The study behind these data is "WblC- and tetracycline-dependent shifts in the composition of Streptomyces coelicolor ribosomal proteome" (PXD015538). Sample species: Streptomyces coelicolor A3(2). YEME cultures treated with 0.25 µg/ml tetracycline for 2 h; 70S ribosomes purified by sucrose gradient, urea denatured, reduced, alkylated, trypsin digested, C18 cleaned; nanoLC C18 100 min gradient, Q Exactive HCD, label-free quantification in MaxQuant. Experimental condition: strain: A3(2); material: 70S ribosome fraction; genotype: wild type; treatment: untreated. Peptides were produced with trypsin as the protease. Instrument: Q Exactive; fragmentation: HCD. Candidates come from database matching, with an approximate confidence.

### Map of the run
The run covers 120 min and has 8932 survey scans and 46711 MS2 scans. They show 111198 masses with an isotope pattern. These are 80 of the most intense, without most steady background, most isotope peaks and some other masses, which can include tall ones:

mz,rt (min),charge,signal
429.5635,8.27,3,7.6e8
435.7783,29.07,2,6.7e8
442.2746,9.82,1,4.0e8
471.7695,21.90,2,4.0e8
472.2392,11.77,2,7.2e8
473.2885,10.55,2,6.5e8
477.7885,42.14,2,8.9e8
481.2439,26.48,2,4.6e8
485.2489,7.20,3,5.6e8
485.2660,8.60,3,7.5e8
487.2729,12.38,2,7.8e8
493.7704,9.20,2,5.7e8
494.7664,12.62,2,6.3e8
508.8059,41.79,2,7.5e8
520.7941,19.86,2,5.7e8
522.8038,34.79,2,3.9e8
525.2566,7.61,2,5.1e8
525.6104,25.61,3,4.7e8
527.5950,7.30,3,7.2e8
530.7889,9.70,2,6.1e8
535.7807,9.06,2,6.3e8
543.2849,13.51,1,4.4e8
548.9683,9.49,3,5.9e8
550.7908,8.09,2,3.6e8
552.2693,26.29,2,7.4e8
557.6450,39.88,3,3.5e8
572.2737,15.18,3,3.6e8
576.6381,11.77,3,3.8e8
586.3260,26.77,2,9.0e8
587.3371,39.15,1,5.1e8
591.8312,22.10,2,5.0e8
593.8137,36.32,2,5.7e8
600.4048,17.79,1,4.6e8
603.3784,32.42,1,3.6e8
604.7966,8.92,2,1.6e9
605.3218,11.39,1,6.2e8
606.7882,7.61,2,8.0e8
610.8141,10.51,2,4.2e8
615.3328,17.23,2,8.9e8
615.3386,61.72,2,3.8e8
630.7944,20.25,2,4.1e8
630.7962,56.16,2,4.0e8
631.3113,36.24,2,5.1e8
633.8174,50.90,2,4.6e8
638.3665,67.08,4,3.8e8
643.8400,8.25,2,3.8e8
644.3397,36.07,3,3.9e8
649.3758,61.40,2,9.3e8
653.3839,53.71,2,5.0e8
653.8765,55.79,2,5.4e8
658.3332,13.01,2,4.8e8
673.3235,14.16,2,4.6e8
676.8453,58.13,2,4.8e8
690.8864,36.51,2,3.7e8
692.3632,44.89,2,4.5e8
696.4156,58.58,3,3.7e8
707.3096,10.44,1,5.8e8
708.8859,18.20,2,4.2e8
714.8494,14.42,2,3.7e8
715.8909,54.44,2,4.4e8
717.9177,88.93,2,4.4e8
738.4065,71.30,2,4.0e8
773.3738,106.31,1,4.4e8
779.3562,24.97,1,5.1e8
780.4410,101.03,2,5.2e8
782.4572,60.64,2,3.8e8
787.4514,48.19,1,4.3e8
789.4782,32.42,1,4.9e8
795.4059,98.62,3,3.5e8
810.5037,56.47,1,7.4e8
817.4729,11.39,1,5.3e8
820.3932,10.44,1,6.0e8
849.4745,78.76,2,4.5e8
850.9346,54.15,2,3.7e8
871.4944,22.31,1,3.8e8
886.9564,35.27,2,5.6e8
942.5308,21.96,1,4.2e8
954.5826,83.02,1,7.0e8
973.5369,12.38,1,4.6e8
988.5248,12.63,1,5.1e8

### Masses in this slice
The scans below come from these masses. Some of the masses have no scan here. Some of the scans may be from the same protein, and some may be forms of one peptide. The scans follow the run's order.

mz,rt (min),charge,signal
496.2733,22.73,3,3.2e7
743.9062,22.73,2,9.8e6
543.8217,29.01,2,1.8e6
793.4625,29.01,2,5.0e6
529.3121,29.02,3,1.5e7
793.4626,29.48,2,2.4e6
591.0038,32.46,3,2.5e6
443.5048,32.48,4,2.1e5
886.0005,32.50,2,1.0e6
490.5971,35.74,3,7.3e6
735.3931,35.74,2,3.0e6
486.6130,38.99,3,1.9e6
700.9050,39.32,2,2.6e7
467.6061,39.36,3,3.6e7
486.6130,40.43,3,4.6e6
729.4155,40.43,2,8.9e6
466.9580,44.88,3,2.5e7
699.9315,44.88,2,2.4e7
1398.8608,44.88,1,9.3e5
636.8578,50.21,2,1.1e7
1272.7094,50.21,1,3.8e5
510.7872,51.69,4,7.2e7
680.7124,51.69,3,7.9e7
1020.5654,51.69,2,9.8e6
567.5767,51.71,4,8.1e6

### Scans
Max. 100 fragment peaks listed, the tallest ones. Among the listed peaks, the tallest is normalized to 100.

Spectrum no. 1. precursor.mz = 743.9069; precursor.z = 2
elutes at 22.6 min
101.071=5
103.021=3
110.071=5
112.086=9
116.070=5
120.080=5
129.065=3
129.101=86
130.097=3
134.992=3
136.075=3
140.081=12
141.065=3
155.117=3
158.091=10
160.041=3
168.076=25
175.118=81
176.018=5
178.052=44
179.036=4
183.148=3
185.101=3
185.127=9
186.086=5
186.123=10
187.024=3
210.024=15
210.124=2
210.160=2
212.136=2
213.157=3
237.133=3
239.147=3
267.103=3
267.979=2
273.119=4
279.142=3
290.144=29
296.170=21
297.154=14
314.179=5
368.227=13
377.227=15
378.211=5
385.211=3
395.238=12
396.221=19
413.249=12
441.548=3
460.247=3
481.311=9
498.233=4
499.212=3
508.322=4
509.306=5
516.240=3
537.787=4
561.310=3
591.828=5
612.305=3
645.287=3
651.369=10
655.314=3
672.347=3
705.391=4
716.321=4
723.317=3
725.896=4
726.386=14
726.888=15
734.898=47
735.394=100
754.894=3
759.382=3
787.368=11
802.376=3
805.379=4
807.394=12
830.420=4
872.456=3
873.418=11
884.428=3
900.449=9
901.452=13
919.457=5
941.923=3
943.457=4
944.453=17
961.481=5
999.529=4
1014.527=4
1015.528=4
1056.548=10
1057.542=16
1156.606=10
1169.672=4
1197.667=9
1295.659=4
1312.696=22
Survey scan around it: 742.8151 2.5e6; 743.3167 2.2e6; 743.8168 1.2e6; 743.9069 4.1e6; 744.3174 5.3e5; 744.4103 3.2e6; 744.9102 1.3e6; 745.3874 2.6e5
Putative peptide: QGKVIAAFPREDR
How sure: 0.85
Runners-up: QGKVIAAFRPEDR (0.10)
Ion assignments under the best match:
175.118 → y1
290.144 → y2
672.347 → y5
961.481 → y8
537.787 → y9^2
651.369 → y11^2
186.086 → b2
314.179 → b3
413.249 → b4
1197.667 → b11
1312.696 → b12
273.119 → y2-NH3
655.314 → y5-NH3
802.376 → y6-NH3
873.418 → y7-NH3
943.457 → y8-H2O
944.453 → y8-NH3
1056.548 → y9-H2O
1057.542 → y9-NH3
1156.606 → y10-NH3
168.076 → b2-H2O
296.170 → b3-H2O
297.154 → b3-NH3
395.238 → b4-H2O
396.221 → b4-NH3
508.322 → b5-H2O
509.306 → b5-NH3
1295.659 → b12-NH3
101.071 → a1
158.091 → a2
1169.672 → a11
734.898 → parent-H2O^2
735.394 → parent-NH3^2
185.127 → int IA
186.123 → int GK
213.157 → int VI
112.086 → imm(R-NH3)
120.080 → imm(F)

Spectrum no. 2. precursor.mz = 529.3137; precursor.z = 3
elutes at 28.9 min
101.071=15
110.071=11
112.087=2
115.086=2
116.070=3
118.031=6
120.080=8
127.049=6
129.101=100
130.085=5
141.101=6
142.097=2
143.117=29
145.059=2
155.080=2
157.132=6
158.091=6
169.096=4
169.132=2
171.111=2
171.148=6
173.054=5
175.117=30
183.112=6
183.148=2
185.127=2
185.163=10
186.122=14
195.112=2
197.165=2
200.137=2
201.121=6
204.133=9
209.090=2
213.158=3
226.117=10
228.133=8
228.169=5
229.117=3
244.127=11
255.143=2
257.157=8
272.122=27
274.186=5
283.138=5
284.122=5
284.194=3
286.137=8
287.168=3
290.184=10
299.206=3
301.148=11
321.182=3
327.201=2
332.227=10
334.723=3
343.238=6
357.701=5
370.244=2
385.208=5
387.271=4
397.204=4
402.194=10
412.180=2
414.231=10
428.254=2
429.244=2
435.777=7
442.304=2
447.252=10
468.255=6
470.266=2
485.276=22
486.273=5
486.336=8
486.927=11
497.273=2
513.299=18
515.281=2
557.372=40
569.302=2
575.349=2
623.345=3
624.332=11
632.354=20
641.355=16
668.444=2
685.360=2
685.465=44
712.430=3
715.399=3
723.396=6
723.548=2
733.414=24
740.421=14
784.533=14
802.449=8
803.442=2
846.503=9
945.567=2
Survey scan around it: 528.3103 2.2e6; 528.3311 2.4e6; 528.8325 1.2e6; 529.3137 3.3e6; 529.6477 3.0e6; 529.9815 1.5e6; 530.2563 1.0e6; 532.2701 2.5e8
Putative peptide: KGDLVQVITGKDKGK
How sure: 0.99
Ion assignments:
204.133 → y2
332.227 → y3
447.252 → y4
575.349 → y5
733.414 → y7
846.503 → y8
945.567 → y9
186.122 → b2
301.148 → b3
414.231 → b4
513.299 → b5
257.157 → b5^2
641.355 → b6
321.182 → b6^2
740.421 → b7
129.101 → y1-H2O
130.085 → y1-NH3
429.244 → y4-H2O
715.399 → y7-H2O
169.096 → b2-NH3
283.138 → b3-H2O
284.122 → b3-NH3
397.204 → b4-NH3
623.345 → b6-H2O
624.332 → b6-NH3
723.396 → b7-NH3
712.430 → a7
286.137 → int GDL
287.168 → int TGK
327.201 → int VQV
385.208 → int GDLV
402.194 → int TGKD
101.071 → imm(Q)

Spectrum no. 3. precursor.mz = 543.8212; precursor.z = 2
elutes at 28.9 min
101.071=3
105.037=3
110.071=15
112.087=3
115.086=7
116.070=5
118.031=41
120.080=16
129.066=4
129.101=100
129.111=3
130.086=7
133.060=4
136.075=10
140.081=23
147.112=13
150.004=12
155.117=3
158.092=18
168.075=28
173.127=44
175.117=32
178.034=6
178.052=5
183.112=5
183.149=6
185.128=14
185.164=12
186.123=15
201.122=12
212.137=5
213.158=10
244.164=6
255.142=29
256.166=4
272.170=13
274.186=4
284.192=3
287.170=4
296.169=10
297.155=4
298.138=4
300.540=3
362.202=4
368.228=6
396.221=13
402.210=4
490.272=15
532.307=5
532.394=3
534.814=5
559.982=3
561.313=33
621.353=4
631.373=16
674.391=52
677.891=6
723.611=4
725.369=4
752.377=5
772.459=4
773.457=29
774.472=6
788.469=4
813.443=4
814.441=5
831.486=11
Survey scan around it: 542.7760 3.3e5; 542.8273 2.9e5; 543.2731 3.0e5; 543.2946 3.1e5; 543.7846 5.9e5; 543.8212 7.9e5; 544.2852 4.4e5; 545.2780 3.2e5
Compared with scan 1, this peptide measures about 400.17 Da lighter. Shared peaks include scan 1's y1. Moved by the same mass: scan 1's y5 to 272.170 (y2 here), y8 to 561.313 (y5 here).
Putative peptide: QGKVIAAFPR
How sure: 0.99
Ion assignments:
175.117 → y1
272.170 → y2
490.272 → y4
561.313 → y5
674.391 → y6
773.457 → y7
255.142 → y2-NH3
402.210 → y3-NH3
168.075 → b2-H2O
296.169 → b3-H2O
297.155 → b3-NH3
396.221 → b4-NH3
101.071 → a1
158.092 → a2
534.814 → parent-H2O^2
284.192 → int VIA
112.087 → imm(R-NH3)
120.080 → imm(F)
129.111 → imm(R)

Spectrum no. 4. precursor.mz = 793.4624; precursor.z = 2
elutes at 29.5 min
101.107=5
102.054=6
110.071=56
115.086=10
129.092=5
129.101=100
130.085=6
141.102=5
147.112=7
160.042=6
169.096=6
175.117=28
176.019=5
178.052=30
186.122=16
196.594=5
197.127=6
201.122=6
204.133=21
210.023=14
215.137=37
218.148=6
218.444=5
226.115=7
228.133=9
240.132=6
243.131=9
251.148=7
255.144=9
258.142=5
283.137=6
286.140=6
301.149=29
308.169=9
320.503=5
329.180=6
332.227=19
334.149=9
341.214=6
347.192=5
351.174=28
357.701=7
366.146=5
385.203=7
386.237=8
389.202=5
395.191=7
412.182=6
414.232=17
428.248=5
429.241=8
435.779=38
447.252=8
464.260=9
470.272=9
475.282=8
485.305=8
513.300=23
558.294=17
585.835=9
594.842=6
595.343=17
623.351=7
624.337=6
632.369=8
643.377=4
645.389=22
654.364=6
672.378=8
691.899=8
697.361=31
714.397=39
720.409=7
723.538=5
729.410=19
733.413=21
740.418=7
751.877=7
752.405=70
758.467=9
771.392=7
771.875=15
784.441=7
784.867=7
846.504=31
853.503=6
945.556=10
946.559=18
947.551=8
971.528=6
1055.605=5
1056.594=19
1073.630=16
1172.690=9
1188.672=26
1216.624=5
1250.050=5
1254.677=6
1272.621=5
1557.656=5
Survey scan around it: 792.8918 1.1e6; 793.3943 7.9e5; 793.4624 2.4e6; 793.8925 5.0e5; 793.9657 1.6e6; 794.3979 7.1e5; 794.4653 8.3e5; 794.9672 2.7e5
The same neutral mass as scan 2, at another charge. The peaks in common include that scan's b5, b7, y2, y3, y4, y7, y8 and y9.
Putative peptide: KGDLVQVITGKDKGK
How sure: 0.99
Ion assignments:
147.112 → y1
204.133 → y2
332.227 → y3
447.252 → y4
632.369 → y6
733.413 → y7
846.504 → y8
945.556 → y9
1073.630 → y10
1172.690 → y11
729.410 → y14^2
186.122 → b2
301.149 → b3
414.232 → b4
513.300 → b5
740.418 → b7
853.503 → b8
691.899 → b13^2
720.409 → b14^2
129.101 → y1-H2O
130.085 → y1-NH3
429.241 → y4-H2O
1055.605 → y10-H2O
1056.594 → y10-NH3
169.096 → b2-NH3
283.137 → b3-H2O
623.351 → b6-H2O
624.337 → b6-NH3
101.107 → a1
386.237 → a4
485.305 → a5
286.140 → int GDL
341.214 → int LVQ
385.203 → int GDLV

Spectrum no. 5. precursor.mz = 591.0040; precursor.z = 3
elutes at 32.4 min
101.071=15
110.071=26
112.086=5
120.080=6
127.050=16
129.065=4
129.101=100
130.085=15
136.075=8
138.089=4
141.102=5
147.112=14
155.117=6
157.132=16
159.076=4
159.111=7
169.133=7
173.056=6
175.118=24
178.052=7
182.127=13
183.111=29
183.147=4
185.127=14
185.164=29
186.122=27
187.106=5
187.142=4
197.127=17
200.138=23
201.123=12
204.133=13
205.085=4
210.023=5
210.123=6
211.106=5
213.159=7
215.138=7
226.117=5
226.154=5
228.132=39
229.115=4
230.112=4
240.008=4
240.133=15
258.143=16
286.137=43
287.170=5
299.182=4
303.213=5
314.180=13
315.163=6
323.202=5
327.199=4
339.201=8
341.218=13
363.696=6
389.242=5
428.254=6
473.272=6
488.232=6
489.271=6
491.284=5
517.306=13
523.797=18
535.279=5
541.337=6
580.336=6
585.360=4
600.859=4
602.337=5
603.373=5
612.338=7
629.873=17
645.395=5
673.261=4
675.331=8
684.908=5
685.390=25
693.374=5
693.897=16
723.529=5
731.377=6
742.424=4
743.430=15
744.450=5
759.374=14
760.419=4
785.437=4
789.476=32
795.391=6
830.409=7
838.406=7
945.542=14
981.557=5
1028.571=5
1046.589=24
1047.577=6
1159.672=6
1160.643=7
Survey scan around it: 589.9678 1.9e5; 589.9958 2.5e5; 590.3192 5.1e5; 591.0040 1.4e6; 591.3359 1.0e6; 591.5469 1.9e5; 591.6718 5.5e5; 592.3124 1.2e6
Putative peptide: GDLVQVITGKDKGKQGK
How sure: 0.99
Ion assignments:
147.112 → y1
204.133 → y2
517.306 → y5
645.395 → y6
323.202 → y6^2
760.419 → y7
945.542 → y9
473.272 → y9^2
1046.589 → y10
523.797 → y10^2
1159.672 → y11
580.336 → y11^2
629.873 → y12^2
693.897 → y13^2
743.430 → y14^2
173.056 → b2
286.137 → b3
612.338 → b6
129.101 → y1-H2O
130.085 → y1-NH3
186.122 → y2-H2O
187.106 → y2-NH3
314.180 → y3-H2O
315.163 → y3-NH3
742.424 → y7-H2O
1028.571 → y10-H2O
685.390 → y13-NH3^2
258.143 → a3
287.170 → int TGK
327.199 → int VQV
341.218 → int LVQ
101.071 → imm(Q)

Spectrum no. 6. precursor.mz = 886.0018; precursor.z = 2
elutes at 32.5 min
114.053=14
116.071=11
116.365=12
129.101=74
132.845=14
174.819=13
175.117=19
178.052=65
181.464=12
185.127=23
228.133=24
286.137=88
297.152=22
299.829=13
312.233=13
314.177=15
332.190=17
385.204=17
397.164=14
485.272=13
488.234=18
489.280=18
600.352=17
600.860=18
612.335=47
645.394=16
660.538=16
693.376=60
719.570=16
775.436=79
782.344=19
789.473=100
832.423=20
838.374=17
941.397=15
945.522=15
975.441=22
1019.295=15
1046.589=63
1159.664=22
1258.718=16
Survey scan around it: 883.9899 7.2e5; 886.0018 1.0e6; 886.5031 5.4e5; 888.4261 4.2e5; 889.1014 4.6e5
Same neutral mass as scan 5, at another charge and at about the same time. The peaks in common include scan 5's b3, b6, y6, y9, y10 and y11.
Putative peptide: GDLVQVITGKDKGKQGK
How sure: 0.90
Ion assignments:
332.190 → y3
645.394 → y6
945.522 → y9
1046.589 → y10
1159.664 → y11
1258.718 → y12
286.137 → b3
385.204 → b4
612.335 → b6
129.101 → y1-H2O
314.177 → y3-H2O
775.436 → b15-H2O^2

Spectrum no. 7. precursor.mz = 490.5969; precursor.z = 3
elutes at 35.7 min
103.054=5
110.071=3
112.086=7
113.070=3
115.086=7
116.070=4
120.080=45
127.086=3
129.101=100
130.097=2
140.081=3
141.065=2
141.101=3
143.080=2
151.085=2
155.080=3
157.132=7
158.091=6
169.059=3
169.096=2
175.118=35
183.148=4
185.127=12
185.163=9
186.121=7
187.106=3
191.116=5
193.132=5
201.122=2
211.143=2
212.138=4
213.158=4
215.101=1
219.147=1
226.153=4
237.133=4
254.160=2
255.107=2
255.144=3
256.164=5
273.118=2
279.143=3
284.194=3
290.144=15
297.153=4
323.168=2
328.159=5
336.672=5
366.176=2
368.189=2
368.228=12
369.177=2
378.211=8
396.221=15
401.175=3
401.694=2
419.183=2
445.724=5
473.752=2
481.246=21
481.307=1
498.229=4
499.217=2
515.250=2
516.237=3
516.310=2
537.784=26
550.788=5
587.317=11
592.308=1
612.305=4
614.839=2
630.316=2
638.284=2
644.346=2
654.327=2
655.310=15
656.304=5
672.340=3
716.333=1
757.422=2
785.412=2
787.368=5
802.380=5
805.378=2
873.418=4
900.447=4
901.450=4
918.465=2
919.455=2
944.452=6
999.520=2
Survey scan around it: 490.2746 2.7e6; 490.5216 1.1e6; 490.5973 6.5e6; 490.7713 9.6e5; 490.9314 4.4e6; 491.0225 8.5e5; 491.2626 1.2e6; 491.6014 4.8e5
Relative to scan 1, this peptide measures about 17.03 Da lighter. The peaks in common include scan 1's y1, y2, y5 and y9^2. Shifted by that mass: that scan's b2 to 169.059, b3 to 297.153, b4 to 396.221.
Putative peptide: (pyro)-QGKVIAAFPREDR
How sure: 0.99
Ion assignments:
175.118 → y1
290.144 → y2
419.183 → y3
672.340 → y5
336.672 → y5^2
445.724 → y7^2
481.246 → y8^2
537.784 → y9^2
587.317 → y10^2
169.059 → b2
297.153 → b3
396.221 → b4
158.091 → y1-NH3
273.118 → y2-NH3
401.175 → y3-H2O
654.327 → y5-H2O
655.310 → y5-NH3
328.159 → y5-NH3^2
802.380 → y6-NH3
401.694 → y6-NH3^2
873.418 → y7-NH3
944.452 → y8-NH3
279.143 → b3-H2O
378.211 → b4-H2O
141.065 → a2
368.228 → a4
115.086 → int AA-CO
143.080 → int AA
157.132 → int IA-CO
185.127 → int IA
185.163 → int VI-CO
186.121 → int GK
213.158 → int VI
254.160 → int PR
256.164 → int IAA
284.194 → int VIA
498.229 → int PRED
112.086 → imm(R-NH3)
120.080 → imm(F)

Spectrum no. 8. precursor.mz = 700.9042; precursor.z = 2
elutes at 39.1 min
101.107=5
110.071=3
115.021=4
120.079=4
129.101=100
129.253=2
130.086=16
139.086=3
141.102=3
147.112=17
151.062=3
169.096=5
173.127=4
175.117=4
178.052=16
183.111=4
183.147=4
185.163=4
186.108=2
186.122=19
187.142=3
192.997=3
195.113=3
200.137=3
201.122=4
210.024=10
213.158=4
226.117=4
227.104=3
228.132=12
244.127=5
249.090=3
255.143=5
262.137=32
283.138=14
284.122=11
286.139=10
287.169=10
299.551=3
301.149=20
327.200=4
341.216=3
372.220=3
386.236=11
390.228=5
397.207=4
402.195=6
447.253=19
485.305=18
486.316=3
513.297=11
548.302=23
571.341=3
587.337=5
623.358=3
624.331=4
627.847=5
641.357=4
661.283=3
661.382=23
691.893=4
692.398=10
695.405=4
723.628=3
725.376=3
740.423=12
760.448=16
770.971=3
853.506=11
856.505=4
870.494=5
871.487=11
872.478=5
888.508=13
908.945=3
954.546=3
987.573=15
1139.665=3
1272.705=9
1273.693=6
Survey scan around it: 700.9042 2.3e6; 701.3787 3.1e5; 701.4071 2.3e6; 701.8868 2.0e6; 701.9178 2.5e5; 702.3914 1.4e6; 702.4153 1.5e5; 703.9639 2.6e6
Compared with scan 4, this peptide measures about 185.12 Da lighter. The peaks in common include scan 4's b2, b3, b5, b7, b8 and y1. Shifted by that mass, divided by the ion's charge: that scan's b14^2 to 627.847 (b12^2 here), y4 to 262.137 (y2 here), y6 to 447.253 (y4 here), y7 to 548.302 (y5 here), y8 to 661.382 (y6 here).
Putative peptide: KGDLVQVITGKDK
How sure: 0.99
Ion assignments:
147.112 → y1
262.137 → y2
390.228 → y3
447.253 → y4
548.302 → y5
661.382 → y6
760.448 → y7
888.508 → y8
987.573 → y9
1272.705 → y12
186.122 → b2
301.149 → b3
513.297 → b5
641.357 → b6
740.423 → b7
853.506 → b8
954.546 → b9
1139.665 → b11
627.847 → b12^2
129.101 → y1-H2O
130.086 → y1-NH3
244.127 → y2-H2O
372.220 → y3-H2O
870.494 → y8-H2O
871.487 → y8-NH3
169.096 → b2-NH3
283.138 → b3-H2O
284.122 → b3-NH3
397.207 → b4-NH3
624.331 → b6-NH3
101.107 → a1
485.305 → a5
691.893 → parent-H2O^2
692.398 → parent-NH3^2
185.163 → int LV-CO
200.137 → int VQ-CO
213.158 → int LV
228.132 → int VQ
286.139 → int GDL
287.169 → int TGK
327.200 → int VQV
341.216 → int LVQ
402.195 → int TGKD

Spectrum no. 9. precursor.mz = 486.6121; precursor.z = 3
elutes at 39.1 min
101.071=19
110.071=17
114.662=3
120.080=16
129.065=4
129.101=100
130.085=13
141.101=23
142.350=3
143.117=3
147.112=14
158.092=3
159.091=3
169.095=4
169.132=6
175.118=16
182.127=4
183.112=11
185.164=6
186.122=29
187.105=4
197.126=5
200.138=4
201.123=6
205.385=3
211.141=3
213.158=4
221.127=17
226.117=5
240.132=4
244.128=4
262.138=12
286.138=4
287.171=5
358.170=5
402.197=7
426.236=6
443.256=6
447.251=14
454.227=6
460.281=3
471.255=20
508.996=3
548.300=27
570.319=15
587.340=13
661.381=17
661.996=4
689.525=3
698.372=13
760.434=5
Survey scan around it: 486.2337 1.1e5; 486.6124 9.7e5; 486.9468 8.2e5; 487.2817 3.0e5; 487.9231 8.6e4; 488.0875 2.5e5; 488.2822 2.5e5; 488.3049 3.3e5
Against scan 8, the neutral mass is about 57.02 Da heavier. The peaks in common include that scan's y1, y2, y4, y5 and y6. Shifted by that mass: scan 8's b3 to 358.170, b5 to 570.319, b6 to 698.372.
Putative peptide: (cam)-KGDLVQVITGKDK
How sure: 0.75
Runners-up: K(cam)GDLVQVITGKDK (0.15)
Ion assignments under the best match:
147.112 → y1
262.138 → y2
447.251 → y4
548.300 → y5
661.381 → y6
186.122 → b1
358.170 → b3
471.255 → b4
570.319 → b5
698.372 → b6
129.101 → y1-H2O
130.085 → y1-NH3
244.128 → y2-H2O
187.105 → y3-NH3^2
226.117 → b2-NH3
454.227 → b4-NH3
443.256 → a4
286.138 → int GDL
287.171 → int TGK
402.197 → int TGKD
101.071 → imm(Q)

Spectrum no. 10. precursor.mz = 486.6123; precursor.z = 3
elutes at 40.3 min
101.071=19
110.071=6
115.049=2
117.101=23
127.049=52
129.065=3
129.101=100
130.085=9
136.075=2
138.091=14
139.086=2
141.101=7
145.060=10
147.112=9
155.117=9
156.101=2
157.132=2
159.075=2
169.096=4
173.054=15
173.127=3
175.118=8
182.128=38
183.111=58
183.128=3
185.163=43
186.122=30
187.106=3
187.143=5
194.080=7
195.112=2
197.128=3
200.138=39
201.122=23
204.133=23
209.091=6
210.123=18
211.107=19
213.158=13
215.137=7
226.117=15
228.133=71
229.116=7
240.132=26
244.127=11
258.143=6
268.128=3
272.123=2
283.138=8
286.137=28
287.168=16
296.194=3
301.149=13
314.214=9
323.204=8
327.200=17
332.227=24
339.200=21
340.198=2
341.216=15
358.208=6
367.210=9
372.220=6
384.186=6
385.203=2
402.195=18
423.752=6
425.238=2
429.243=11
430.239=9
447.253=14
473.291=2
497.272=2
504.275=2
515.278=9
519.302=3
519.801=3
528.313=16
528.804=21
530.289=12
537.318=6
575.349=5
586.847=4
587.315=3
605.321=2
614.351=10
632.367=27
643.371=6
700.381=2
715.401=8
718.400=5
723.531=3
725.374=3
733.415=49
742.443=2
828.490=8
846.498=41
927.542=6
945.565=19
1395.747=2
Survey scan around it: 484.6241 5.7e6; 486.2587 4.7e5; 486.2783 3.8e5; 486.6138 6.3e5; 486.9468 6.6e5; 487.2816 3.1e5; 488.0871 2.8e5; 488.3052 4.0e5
Against scan 4, this peptide measures about 128.10 Da lighter. Shared peaks include that scan's y1, y2, y3, y4, y6, y7, y8 and y9. Shifted by that mass: scan 4's b3 to 173.054 (b2 here), b4 to 286.137 (b3 here), b5 to 385.203 (b4 here).
Putative peptide: GDLVQVITGKDKGK
How sure: 0.99
Ion assignments:
147.112 → y1
204.133 → y2
332.227 → y3
447.253 → y4
575.349 → y5
632.367 → y6
733.415 → y7
367.210 → y7^2
846.498 → y8
423.752 → y8^2
945.565 → y9
473.291 → y9^2
537.318 → y10^2
586.847 → y11^2
173.054 → b2
286.137 → b3
385.203 → b4
129.101 → y1-H2O
130.085 → y1-NH3
186.122 → y2-H2O
187.106 → y2-NH3
314.214 → y3-H2O
429.243 → y4-H2O
614.351 → y6-H2O
715.401 → y7-H2O
358.208 → y7-H2O^2
828.490 → y8-H2O
528.313 → y10-H2O^2
528.804 → y10-NH3^2
268.128 → b3-H2O
145.060 → a2
258.143 → a3
287.168 → int TGK
301.149 → int GKD
327.200 → int VQV
341.216 → int LVQ
372.220 → int KDK
402.195 → int TGKD
101.071 → imm(Q)

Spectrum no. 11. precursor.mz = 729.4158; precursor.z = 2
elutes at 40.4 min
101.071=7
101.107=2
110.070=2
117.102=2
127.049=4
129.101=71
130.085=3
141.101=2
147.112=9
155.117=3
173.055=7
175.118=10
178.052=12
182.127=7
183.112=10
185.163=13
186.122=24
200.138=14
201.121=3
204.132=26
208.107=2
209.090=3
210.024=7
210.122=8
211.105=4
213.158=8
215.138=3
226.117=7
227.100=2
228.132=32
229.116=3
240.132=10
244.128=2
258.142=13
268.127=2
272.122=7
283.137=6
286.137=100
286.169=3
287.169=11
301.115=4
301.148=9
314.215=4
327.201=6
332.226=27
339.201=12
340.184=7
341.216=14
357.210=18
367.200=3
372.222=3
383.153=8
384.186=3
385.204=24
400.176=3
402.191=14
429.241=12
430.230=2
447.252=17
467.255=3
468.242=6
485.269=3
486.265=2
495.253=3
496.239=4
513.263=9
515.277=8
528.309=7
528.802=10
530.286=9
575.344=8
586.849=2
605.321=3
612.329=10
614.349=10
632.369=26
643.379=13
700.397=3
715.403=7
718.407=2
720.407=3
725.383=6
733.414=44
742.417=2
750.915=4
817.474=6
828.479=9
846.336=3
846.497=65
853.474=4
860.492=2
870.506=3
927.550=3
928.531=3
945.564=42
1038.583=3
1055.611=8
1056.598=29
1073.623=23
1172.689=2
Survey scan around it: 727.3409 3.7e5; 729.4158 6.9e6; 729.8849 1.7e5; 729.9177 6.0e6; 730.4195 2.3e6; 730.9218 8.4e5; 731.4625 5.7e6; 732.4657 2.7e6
Same neutral mass as scan 10, in a different charge state and at about the same time. Recurring here: scan 10's y3, y4, y5, y6, y7, y8, y9 and y11^2.
Putative peptide: GDLVQVITGKDKGK
How sure: 0.99
Ion assignments:
147.112 → y1
204.132 → y2
332.226 → y3
447.252 → y4
575.344 → y5
632.369 → y6
733.414 → y7
846.497 → y8
945.564 → y9
1073.623 → y10
1172.689 → y11
586.849 → y11^2
173.055 → b2
286.137 → b3
385.204 → b4
513.263 → b5
612.329 → b6
129.101 → y1-H2O
130.085 → y1-NH3
186.122 → y2-H2O
314.215 → y3-H2O
429.241 → y4-H2O
430.230 → y4-NH3
715.403 → y7-H2O
828.479 → y8-H2O
927.550 → y9-H2O
928.531 → y9-NH3
1055.611 → y10-H2O
1056.598 → y10-NH3
528.309 → y10-H2O^2
528.802 → y10-NH3^2
268.127 → b3-H2O
495.253 → b5-H2O
496.239 → b5-NH3
258.142 → a3
357.210 → a4
485.269 → a5
720.407 → parent-H2O^2
185.163 → int LV-CO
200.138 → int VQ-CO
201.121 → int DL-CO
213.158 → int LV
215.138 → int IT
228.132 → int VQ
229.116 → int DL
244.128 → int KD
287.169 → int TGK
301.148 → int GKD
327.201 → int VQV
341.216 → int LVQ
372.222 → int KDK
101.071 → imm(Q)
101.107 → imm(K)

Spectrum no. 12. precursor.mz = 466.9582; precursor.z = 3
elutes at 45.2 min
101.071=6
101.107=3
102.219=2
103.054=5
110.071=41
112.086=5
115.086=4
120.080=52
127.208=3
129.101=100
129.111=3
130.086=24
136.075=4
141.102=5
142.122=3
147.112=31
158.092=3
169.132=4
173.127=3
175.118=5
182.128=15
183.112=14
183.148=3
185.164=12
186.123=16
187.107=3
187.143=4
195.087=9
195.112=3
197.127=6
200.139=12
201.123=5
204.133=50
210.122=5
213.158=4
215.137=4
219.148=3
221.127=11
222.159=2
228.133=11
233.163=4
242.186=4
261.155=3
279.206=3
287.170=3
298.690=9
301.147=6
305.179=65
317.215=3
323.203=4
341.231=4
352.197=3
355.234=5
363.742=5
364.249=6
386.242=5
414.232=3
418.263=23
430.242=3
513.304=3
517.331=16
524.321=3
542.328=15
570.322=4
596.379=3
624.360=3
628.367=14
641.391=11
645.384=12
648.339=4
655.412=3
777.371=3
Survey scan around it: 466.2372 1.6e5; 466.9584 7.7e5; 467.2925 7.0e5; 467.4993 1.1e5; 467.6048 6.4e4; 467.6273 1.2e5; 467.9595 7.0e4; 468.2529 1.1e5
Putative peptide: IKKGDLVQVITGK
How sure: 0.99
Ion assignments:
147.112 → y1
204.133 → y2
305.179 → y3
418.263 → y4
517.331 → y5
645.384 → y6
323.203 → y6^2
242.186 → b2
542.328 → b5
655.412 → b6
129.101 → y1-H2O
130.086 → y1-NH3
186.123 → y2-H2O
187.107 → y2-NH3
287.170 → y3-H2O
201.123 → y4-NH3^2
628.367 → y6-NH3
524.321 → b5-H2O
301.147 → int KGD
414.232 → int KGDL
101.071 → imm(Q)
101.107 → imm(K)

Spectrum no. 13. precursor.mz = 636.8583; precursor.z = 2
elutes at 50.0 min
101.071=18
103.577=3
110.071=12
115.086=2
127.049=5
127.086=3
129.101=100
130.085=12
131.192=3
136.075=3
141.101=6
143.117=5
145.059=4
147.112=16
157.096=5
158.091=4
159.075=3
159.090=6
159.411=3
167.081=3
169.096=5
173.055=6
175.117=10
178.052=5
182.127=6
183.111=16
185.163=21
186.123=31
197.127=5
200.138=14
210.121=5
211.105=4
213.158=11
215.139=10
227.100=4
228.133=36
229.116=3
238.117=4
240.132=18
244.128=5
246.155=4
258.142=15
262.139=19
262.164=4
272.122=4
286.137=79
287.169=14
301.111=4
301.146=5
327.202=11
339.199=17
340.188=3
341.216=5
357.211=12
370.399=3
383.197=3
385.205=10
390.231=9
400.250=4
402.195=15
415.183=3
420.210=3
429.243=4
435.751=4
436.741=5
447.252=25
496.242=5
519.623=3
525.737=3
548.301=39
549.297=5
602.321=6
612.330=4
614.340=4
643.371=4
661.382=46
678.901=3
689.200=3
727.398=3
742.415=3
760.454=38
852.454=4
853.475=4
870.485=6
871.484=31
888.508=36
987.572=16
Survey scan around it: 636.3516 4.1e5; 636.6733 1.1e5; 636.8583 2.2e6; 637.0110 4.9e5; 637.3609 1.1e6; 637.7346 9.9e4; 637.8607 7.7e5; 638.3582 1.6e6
Relative to scan 8, the neutral mass is about 128.09 Da lighter. Recurring here: scan 8's y2, y3, y4, y5, y6, y7, y8 and y9. Moved by the same mass: that scan's b3 to 173.055 (b2 here), b5 to 385.205 (b4 here), b7 to 612.330 (b6 here).
Putative peptide: GDLVQVITGKDK
How sure: 0.99
Ion assignments:
147.112 → y1
262.139 → y2
390.231 → y3
447.252 → y4
548.301 → y5
661.382 → y6
760.454 → y7
888.508 → y8
987.572 → y9
173.055 → b2
286.137 → b3
385.205 → b4
612.330 → b6
129.101 → y1-H2O
130.085 → y1-NH3
244.128 → y2-H2O
429.243 → y4-H2O
643.371 → y6-H2O
871.484 → y8-NH3
435.751 → y8-H2O^2
145.059 → a2
258.142 → a3
357.211 → a4
159.075 → int TG
185.163 → int LV-CO
186.123 → int GK
197.127 → int IT-H2O
200.138 → int VQ-CO
213.158 → int LV
215.139 → int IT
228.133 → int VQ
229.116 → int DL
287.169 → int TGK
301.146 → int GKD
327.202 → int VQV
341.216 → int LVQ
400.250 → int ITGK
402.195 → int TGKD
101.071 → imm(Q)

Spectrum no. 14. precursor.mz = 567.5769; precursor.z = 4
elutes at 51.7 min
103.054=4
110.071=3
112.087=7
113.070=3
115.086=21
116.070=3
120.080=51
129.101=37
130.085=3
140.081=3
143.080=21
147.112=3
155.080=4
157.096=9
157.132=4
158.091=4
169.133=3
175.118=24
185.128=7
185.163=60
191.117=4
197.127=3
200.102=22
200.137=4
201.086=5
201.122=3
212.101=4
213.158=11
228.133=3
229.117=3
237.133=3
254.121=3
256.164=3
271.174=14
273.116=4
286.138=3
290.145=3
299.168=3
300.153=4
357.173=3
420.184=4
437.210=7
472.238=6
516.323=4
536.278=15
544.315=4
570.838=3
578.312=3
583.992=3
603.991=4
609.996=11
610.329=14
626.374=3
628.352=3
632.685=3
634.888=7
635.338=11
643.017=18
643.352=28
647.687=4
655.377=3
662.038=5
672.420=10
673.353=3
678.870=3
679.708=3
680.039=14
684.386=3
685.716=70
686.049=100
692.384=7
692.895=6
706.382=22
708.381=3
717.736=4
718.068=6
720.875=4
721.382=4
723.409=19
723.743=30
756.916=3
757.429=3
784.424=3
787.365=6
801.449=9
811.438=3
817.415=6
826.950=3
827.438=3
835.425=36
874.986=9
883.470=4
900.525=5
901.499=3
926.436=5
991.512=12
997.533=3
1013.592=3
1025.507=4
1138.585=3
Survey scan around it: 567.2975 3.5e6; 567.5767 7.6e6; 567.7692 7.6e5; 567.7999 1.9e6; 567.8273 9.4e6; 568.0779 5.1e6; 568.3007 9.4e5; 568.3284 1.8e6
Putative peptide: VIAAFPREDRVLVEGVNRVK
How sure: 0.99
Ion assignments:
147.112 → y1
516.323 → y4
672.420 → y6
801.449 → y7
900.525 → y8
1013.592 → y9
634.888 → y11^2
756.916 → y13^2
662.038 → y17^3
685.716 → y18^3
723.409 → y19^3
213.158 → b2
578.312 → b10^2
684.386 → b12^2
826.950 → b15^2
129.101 → y1-H2O
130.085 → y1-NH3
655.377 → y6-NH3
784.424 → y7-NH3
626.374 → y11-NH3^2
874.986 → y15-NH3^2
1138.585 → b10-NH3
185.163 → a2
256.164 → int IAA
286.138 → int VEG
112.087 → imm(R-NH3)
120.080 → imm(F)
686.049 → y18^3 13C
723.743 → y19^3 13C
Likely co-fragmented peptide: AAGVEAVVFDR (2+), giving b2 143.080, y1 175.118, b3 200.102, y2 290.145, b4 299.168, y3 437.210, y4 536.278, y6 706.382, y7 835.425, y9 991.512

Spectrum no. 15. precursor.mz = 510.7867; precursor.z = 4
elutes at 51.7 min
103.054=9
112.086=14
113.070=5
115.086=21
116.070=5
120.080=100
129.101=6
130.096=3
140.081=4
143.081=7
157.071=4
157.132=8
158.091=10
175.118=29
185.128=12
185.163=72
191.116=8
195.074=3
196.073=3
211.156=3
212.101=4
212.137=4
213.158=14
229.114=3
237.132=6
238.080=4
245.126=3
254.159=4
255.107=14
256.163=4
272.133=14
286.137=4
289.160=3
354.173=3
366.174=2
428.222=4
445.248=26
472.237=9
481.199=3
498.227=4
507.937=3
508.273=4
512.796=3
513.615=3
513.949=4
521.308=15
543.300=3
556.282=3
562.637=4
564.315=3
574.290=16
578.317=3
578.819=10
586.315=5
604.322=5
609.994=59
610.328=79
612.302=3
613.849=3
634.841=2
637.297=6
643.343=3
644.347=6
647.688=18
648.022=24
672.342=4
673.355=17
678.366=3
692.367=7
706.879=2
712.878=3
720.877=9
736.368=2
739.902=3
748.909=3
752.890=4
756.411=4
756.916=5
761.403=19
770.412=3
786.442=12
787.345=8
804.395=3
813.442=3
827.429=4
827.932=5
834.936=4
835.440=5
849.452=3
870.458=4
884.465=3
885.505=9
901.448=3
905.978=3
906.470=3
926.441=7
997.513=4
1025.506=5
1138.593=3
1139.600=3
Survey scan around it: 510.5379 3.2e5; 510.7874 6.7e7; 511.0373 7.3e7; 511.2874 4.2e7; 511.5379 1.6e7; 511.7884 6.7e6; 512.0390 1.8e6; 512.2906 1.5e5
Relative to scan 14, this peptide measures about 227.16 Da lighter. Recurring here: scan 14's b2 and b10^2. Moved by the same mass: scan 14's y4 to 289.160 (y2 here), y6 to 445.248 (y4 here), y7 to 574.290 (y5 here), y8 to 673.355 (y6 here), y9 to 786.442 (y7 here).
Putative peptide: VIAAFPREDRVLVEGVNR
How sure: 0.99
Ion assignments:
175.118 → y1
289.160 → y2
445.248 → y4
574.290 → y5
673.355 → y6
786.442 → y7
885.505 → y8
521.308 → y9^2
578.819 → y10^2
643.343 → y11^2
513.615 → y13^3
562.637 → y14^3
586.315 → y15^3
609.994 → y16^3
647.688 → y17^3
213.158 → b2
578.317 → b10^2
158.091 → y1-NH3
272.133 → y2-NH3
428.222 → y4-NH3
556.282 → y5-H2O
512.796 → y9-NH3^2
1139.600 → y10-NH3
712.878 → y12-NH3^2
761.403 → y13-NH3^2
834.936 → y14-NH3^2
870.458 → y15-NH3^2
905.978 → y16-NH3^2
1138.593 → b10-NH3
185.163 → a2
115.086 → int AA-CO
143.081 → int AA
157.132 → int IA-CO
185.128 → int IA
229.114 → int VE
245.126 → int FP
254.159 → int PR
256.163 → int IAA
286.137 → int VEG
498.227 → int PRED
112.086 → imm(R-NH3)
120.080 → imm(F)
513.949 → y13^3 13C
610.328 → y16^3 13C
648.022 → y17^3 13C
835.440 → y14-NH3^2 13C

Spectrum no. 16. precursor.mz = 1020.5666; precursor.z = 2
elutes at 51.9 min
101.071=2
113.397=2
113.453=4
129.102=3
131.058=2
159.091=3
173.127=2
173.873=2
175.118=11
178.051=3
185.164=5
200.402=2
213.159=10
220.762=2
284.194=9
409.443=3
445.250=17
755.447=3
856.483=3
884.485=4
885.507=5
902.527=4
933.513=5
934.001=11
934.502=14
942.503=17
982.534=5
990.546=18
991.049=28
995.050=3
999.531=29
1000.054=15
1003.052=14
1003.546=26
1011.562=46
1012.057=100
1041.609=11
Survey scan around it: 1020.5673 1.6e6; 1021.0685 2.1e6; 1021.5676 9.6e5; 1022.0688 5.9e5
Same neutral mass as scan 15, in a different charge state and at about the same time. Recurring here: scan 15's b2, y1, y4 and y8.
Putative peptide: VIAAFPREDRVLVEGVNR
How sure: 0.90
Ion assignments:
175.118 → y1
445.250 → y4
885.507 → y8
1041.609 → y9
213.159 → b2
284.194 → b3
755.447 → b7
884.485 → b8
999.531 → b9
933.513 → b17^2
185.164 → a2
1011.562 → parent-H2O^2
1012.057 → parent-NH3^2

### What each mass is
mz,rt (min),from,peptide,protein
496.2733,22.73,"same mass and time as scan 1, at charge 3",QGKVIAAFPREDR,rplX
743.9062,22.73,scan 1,QGKVIAAFPREDR,rplX
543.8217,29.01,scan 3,QGKVIAAFPR,rplX
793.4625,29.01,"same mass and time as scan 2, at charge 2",KGDLVQVITGKDKGK,rplX
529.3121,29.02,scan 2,KGDLVQVITGKDKGK,rplX
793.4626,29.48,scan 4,KGDLVQVITGKDKGK,rplX
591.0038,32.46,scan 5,GDLVQVITGKDKGKQGK,rplX
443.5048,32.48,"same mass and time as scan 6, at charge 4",GDLVQVITGKDKGKQGK,rplX
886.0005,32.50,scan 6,GDLVQVITGKDKGKQGK,rplX
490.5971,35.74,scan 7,(pyro)-QGKVIAAFPREDR,rplX
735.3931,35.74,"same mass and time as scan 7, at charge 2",(pyro)-QGKVIAAFPREDR,rplX
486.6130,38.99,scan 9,(cam)-KGDLVQVITGKDK (site uncertain),rplX
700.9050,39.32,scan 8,KGDLVQVITGKDK,rplX
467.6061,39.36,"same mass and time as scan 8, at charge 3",KGDLVQVITGKDK,rplX
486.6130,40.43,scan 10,GDLVQVITGKDKGK,rplX
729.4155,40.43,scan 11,GDLVQVITGKDKGK,rplX
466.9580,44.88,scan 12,IKKGDLVQVITGK,rplX
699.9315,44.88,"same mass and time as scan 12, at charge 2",IKKGDLVQVITGK,rplX
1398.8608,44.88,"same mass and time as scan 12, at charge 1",IKKGDLVQVITGK,rplX
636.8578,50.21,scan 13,GDLVQVITGKDK,rplX
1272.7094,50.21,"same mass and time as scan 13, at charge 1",GDLVQVITGKDK,rplX
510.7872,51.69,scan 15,VIAAFPREDRVLVEGVNR,rplX
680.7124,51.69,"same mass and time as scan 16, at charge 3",VIAAFPREDRVLVEGVNR,rplX
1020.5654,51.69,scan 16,VIAAFPREDRVLVEGVNR,rplX
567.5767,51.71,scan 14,VIAAFPREDRVLVEGVNRVK,rplX

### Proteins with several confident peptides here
- Scans 1, 2, 3, 4, 5, 6, 7, 8, 9, 10, 11, 12, 13, 14, 15 and 16: 10 peptides of Large ribosomal subunit protein uL24 (rplX, Q9L0C9). These scans cover residues 3-42 of its 107 residues.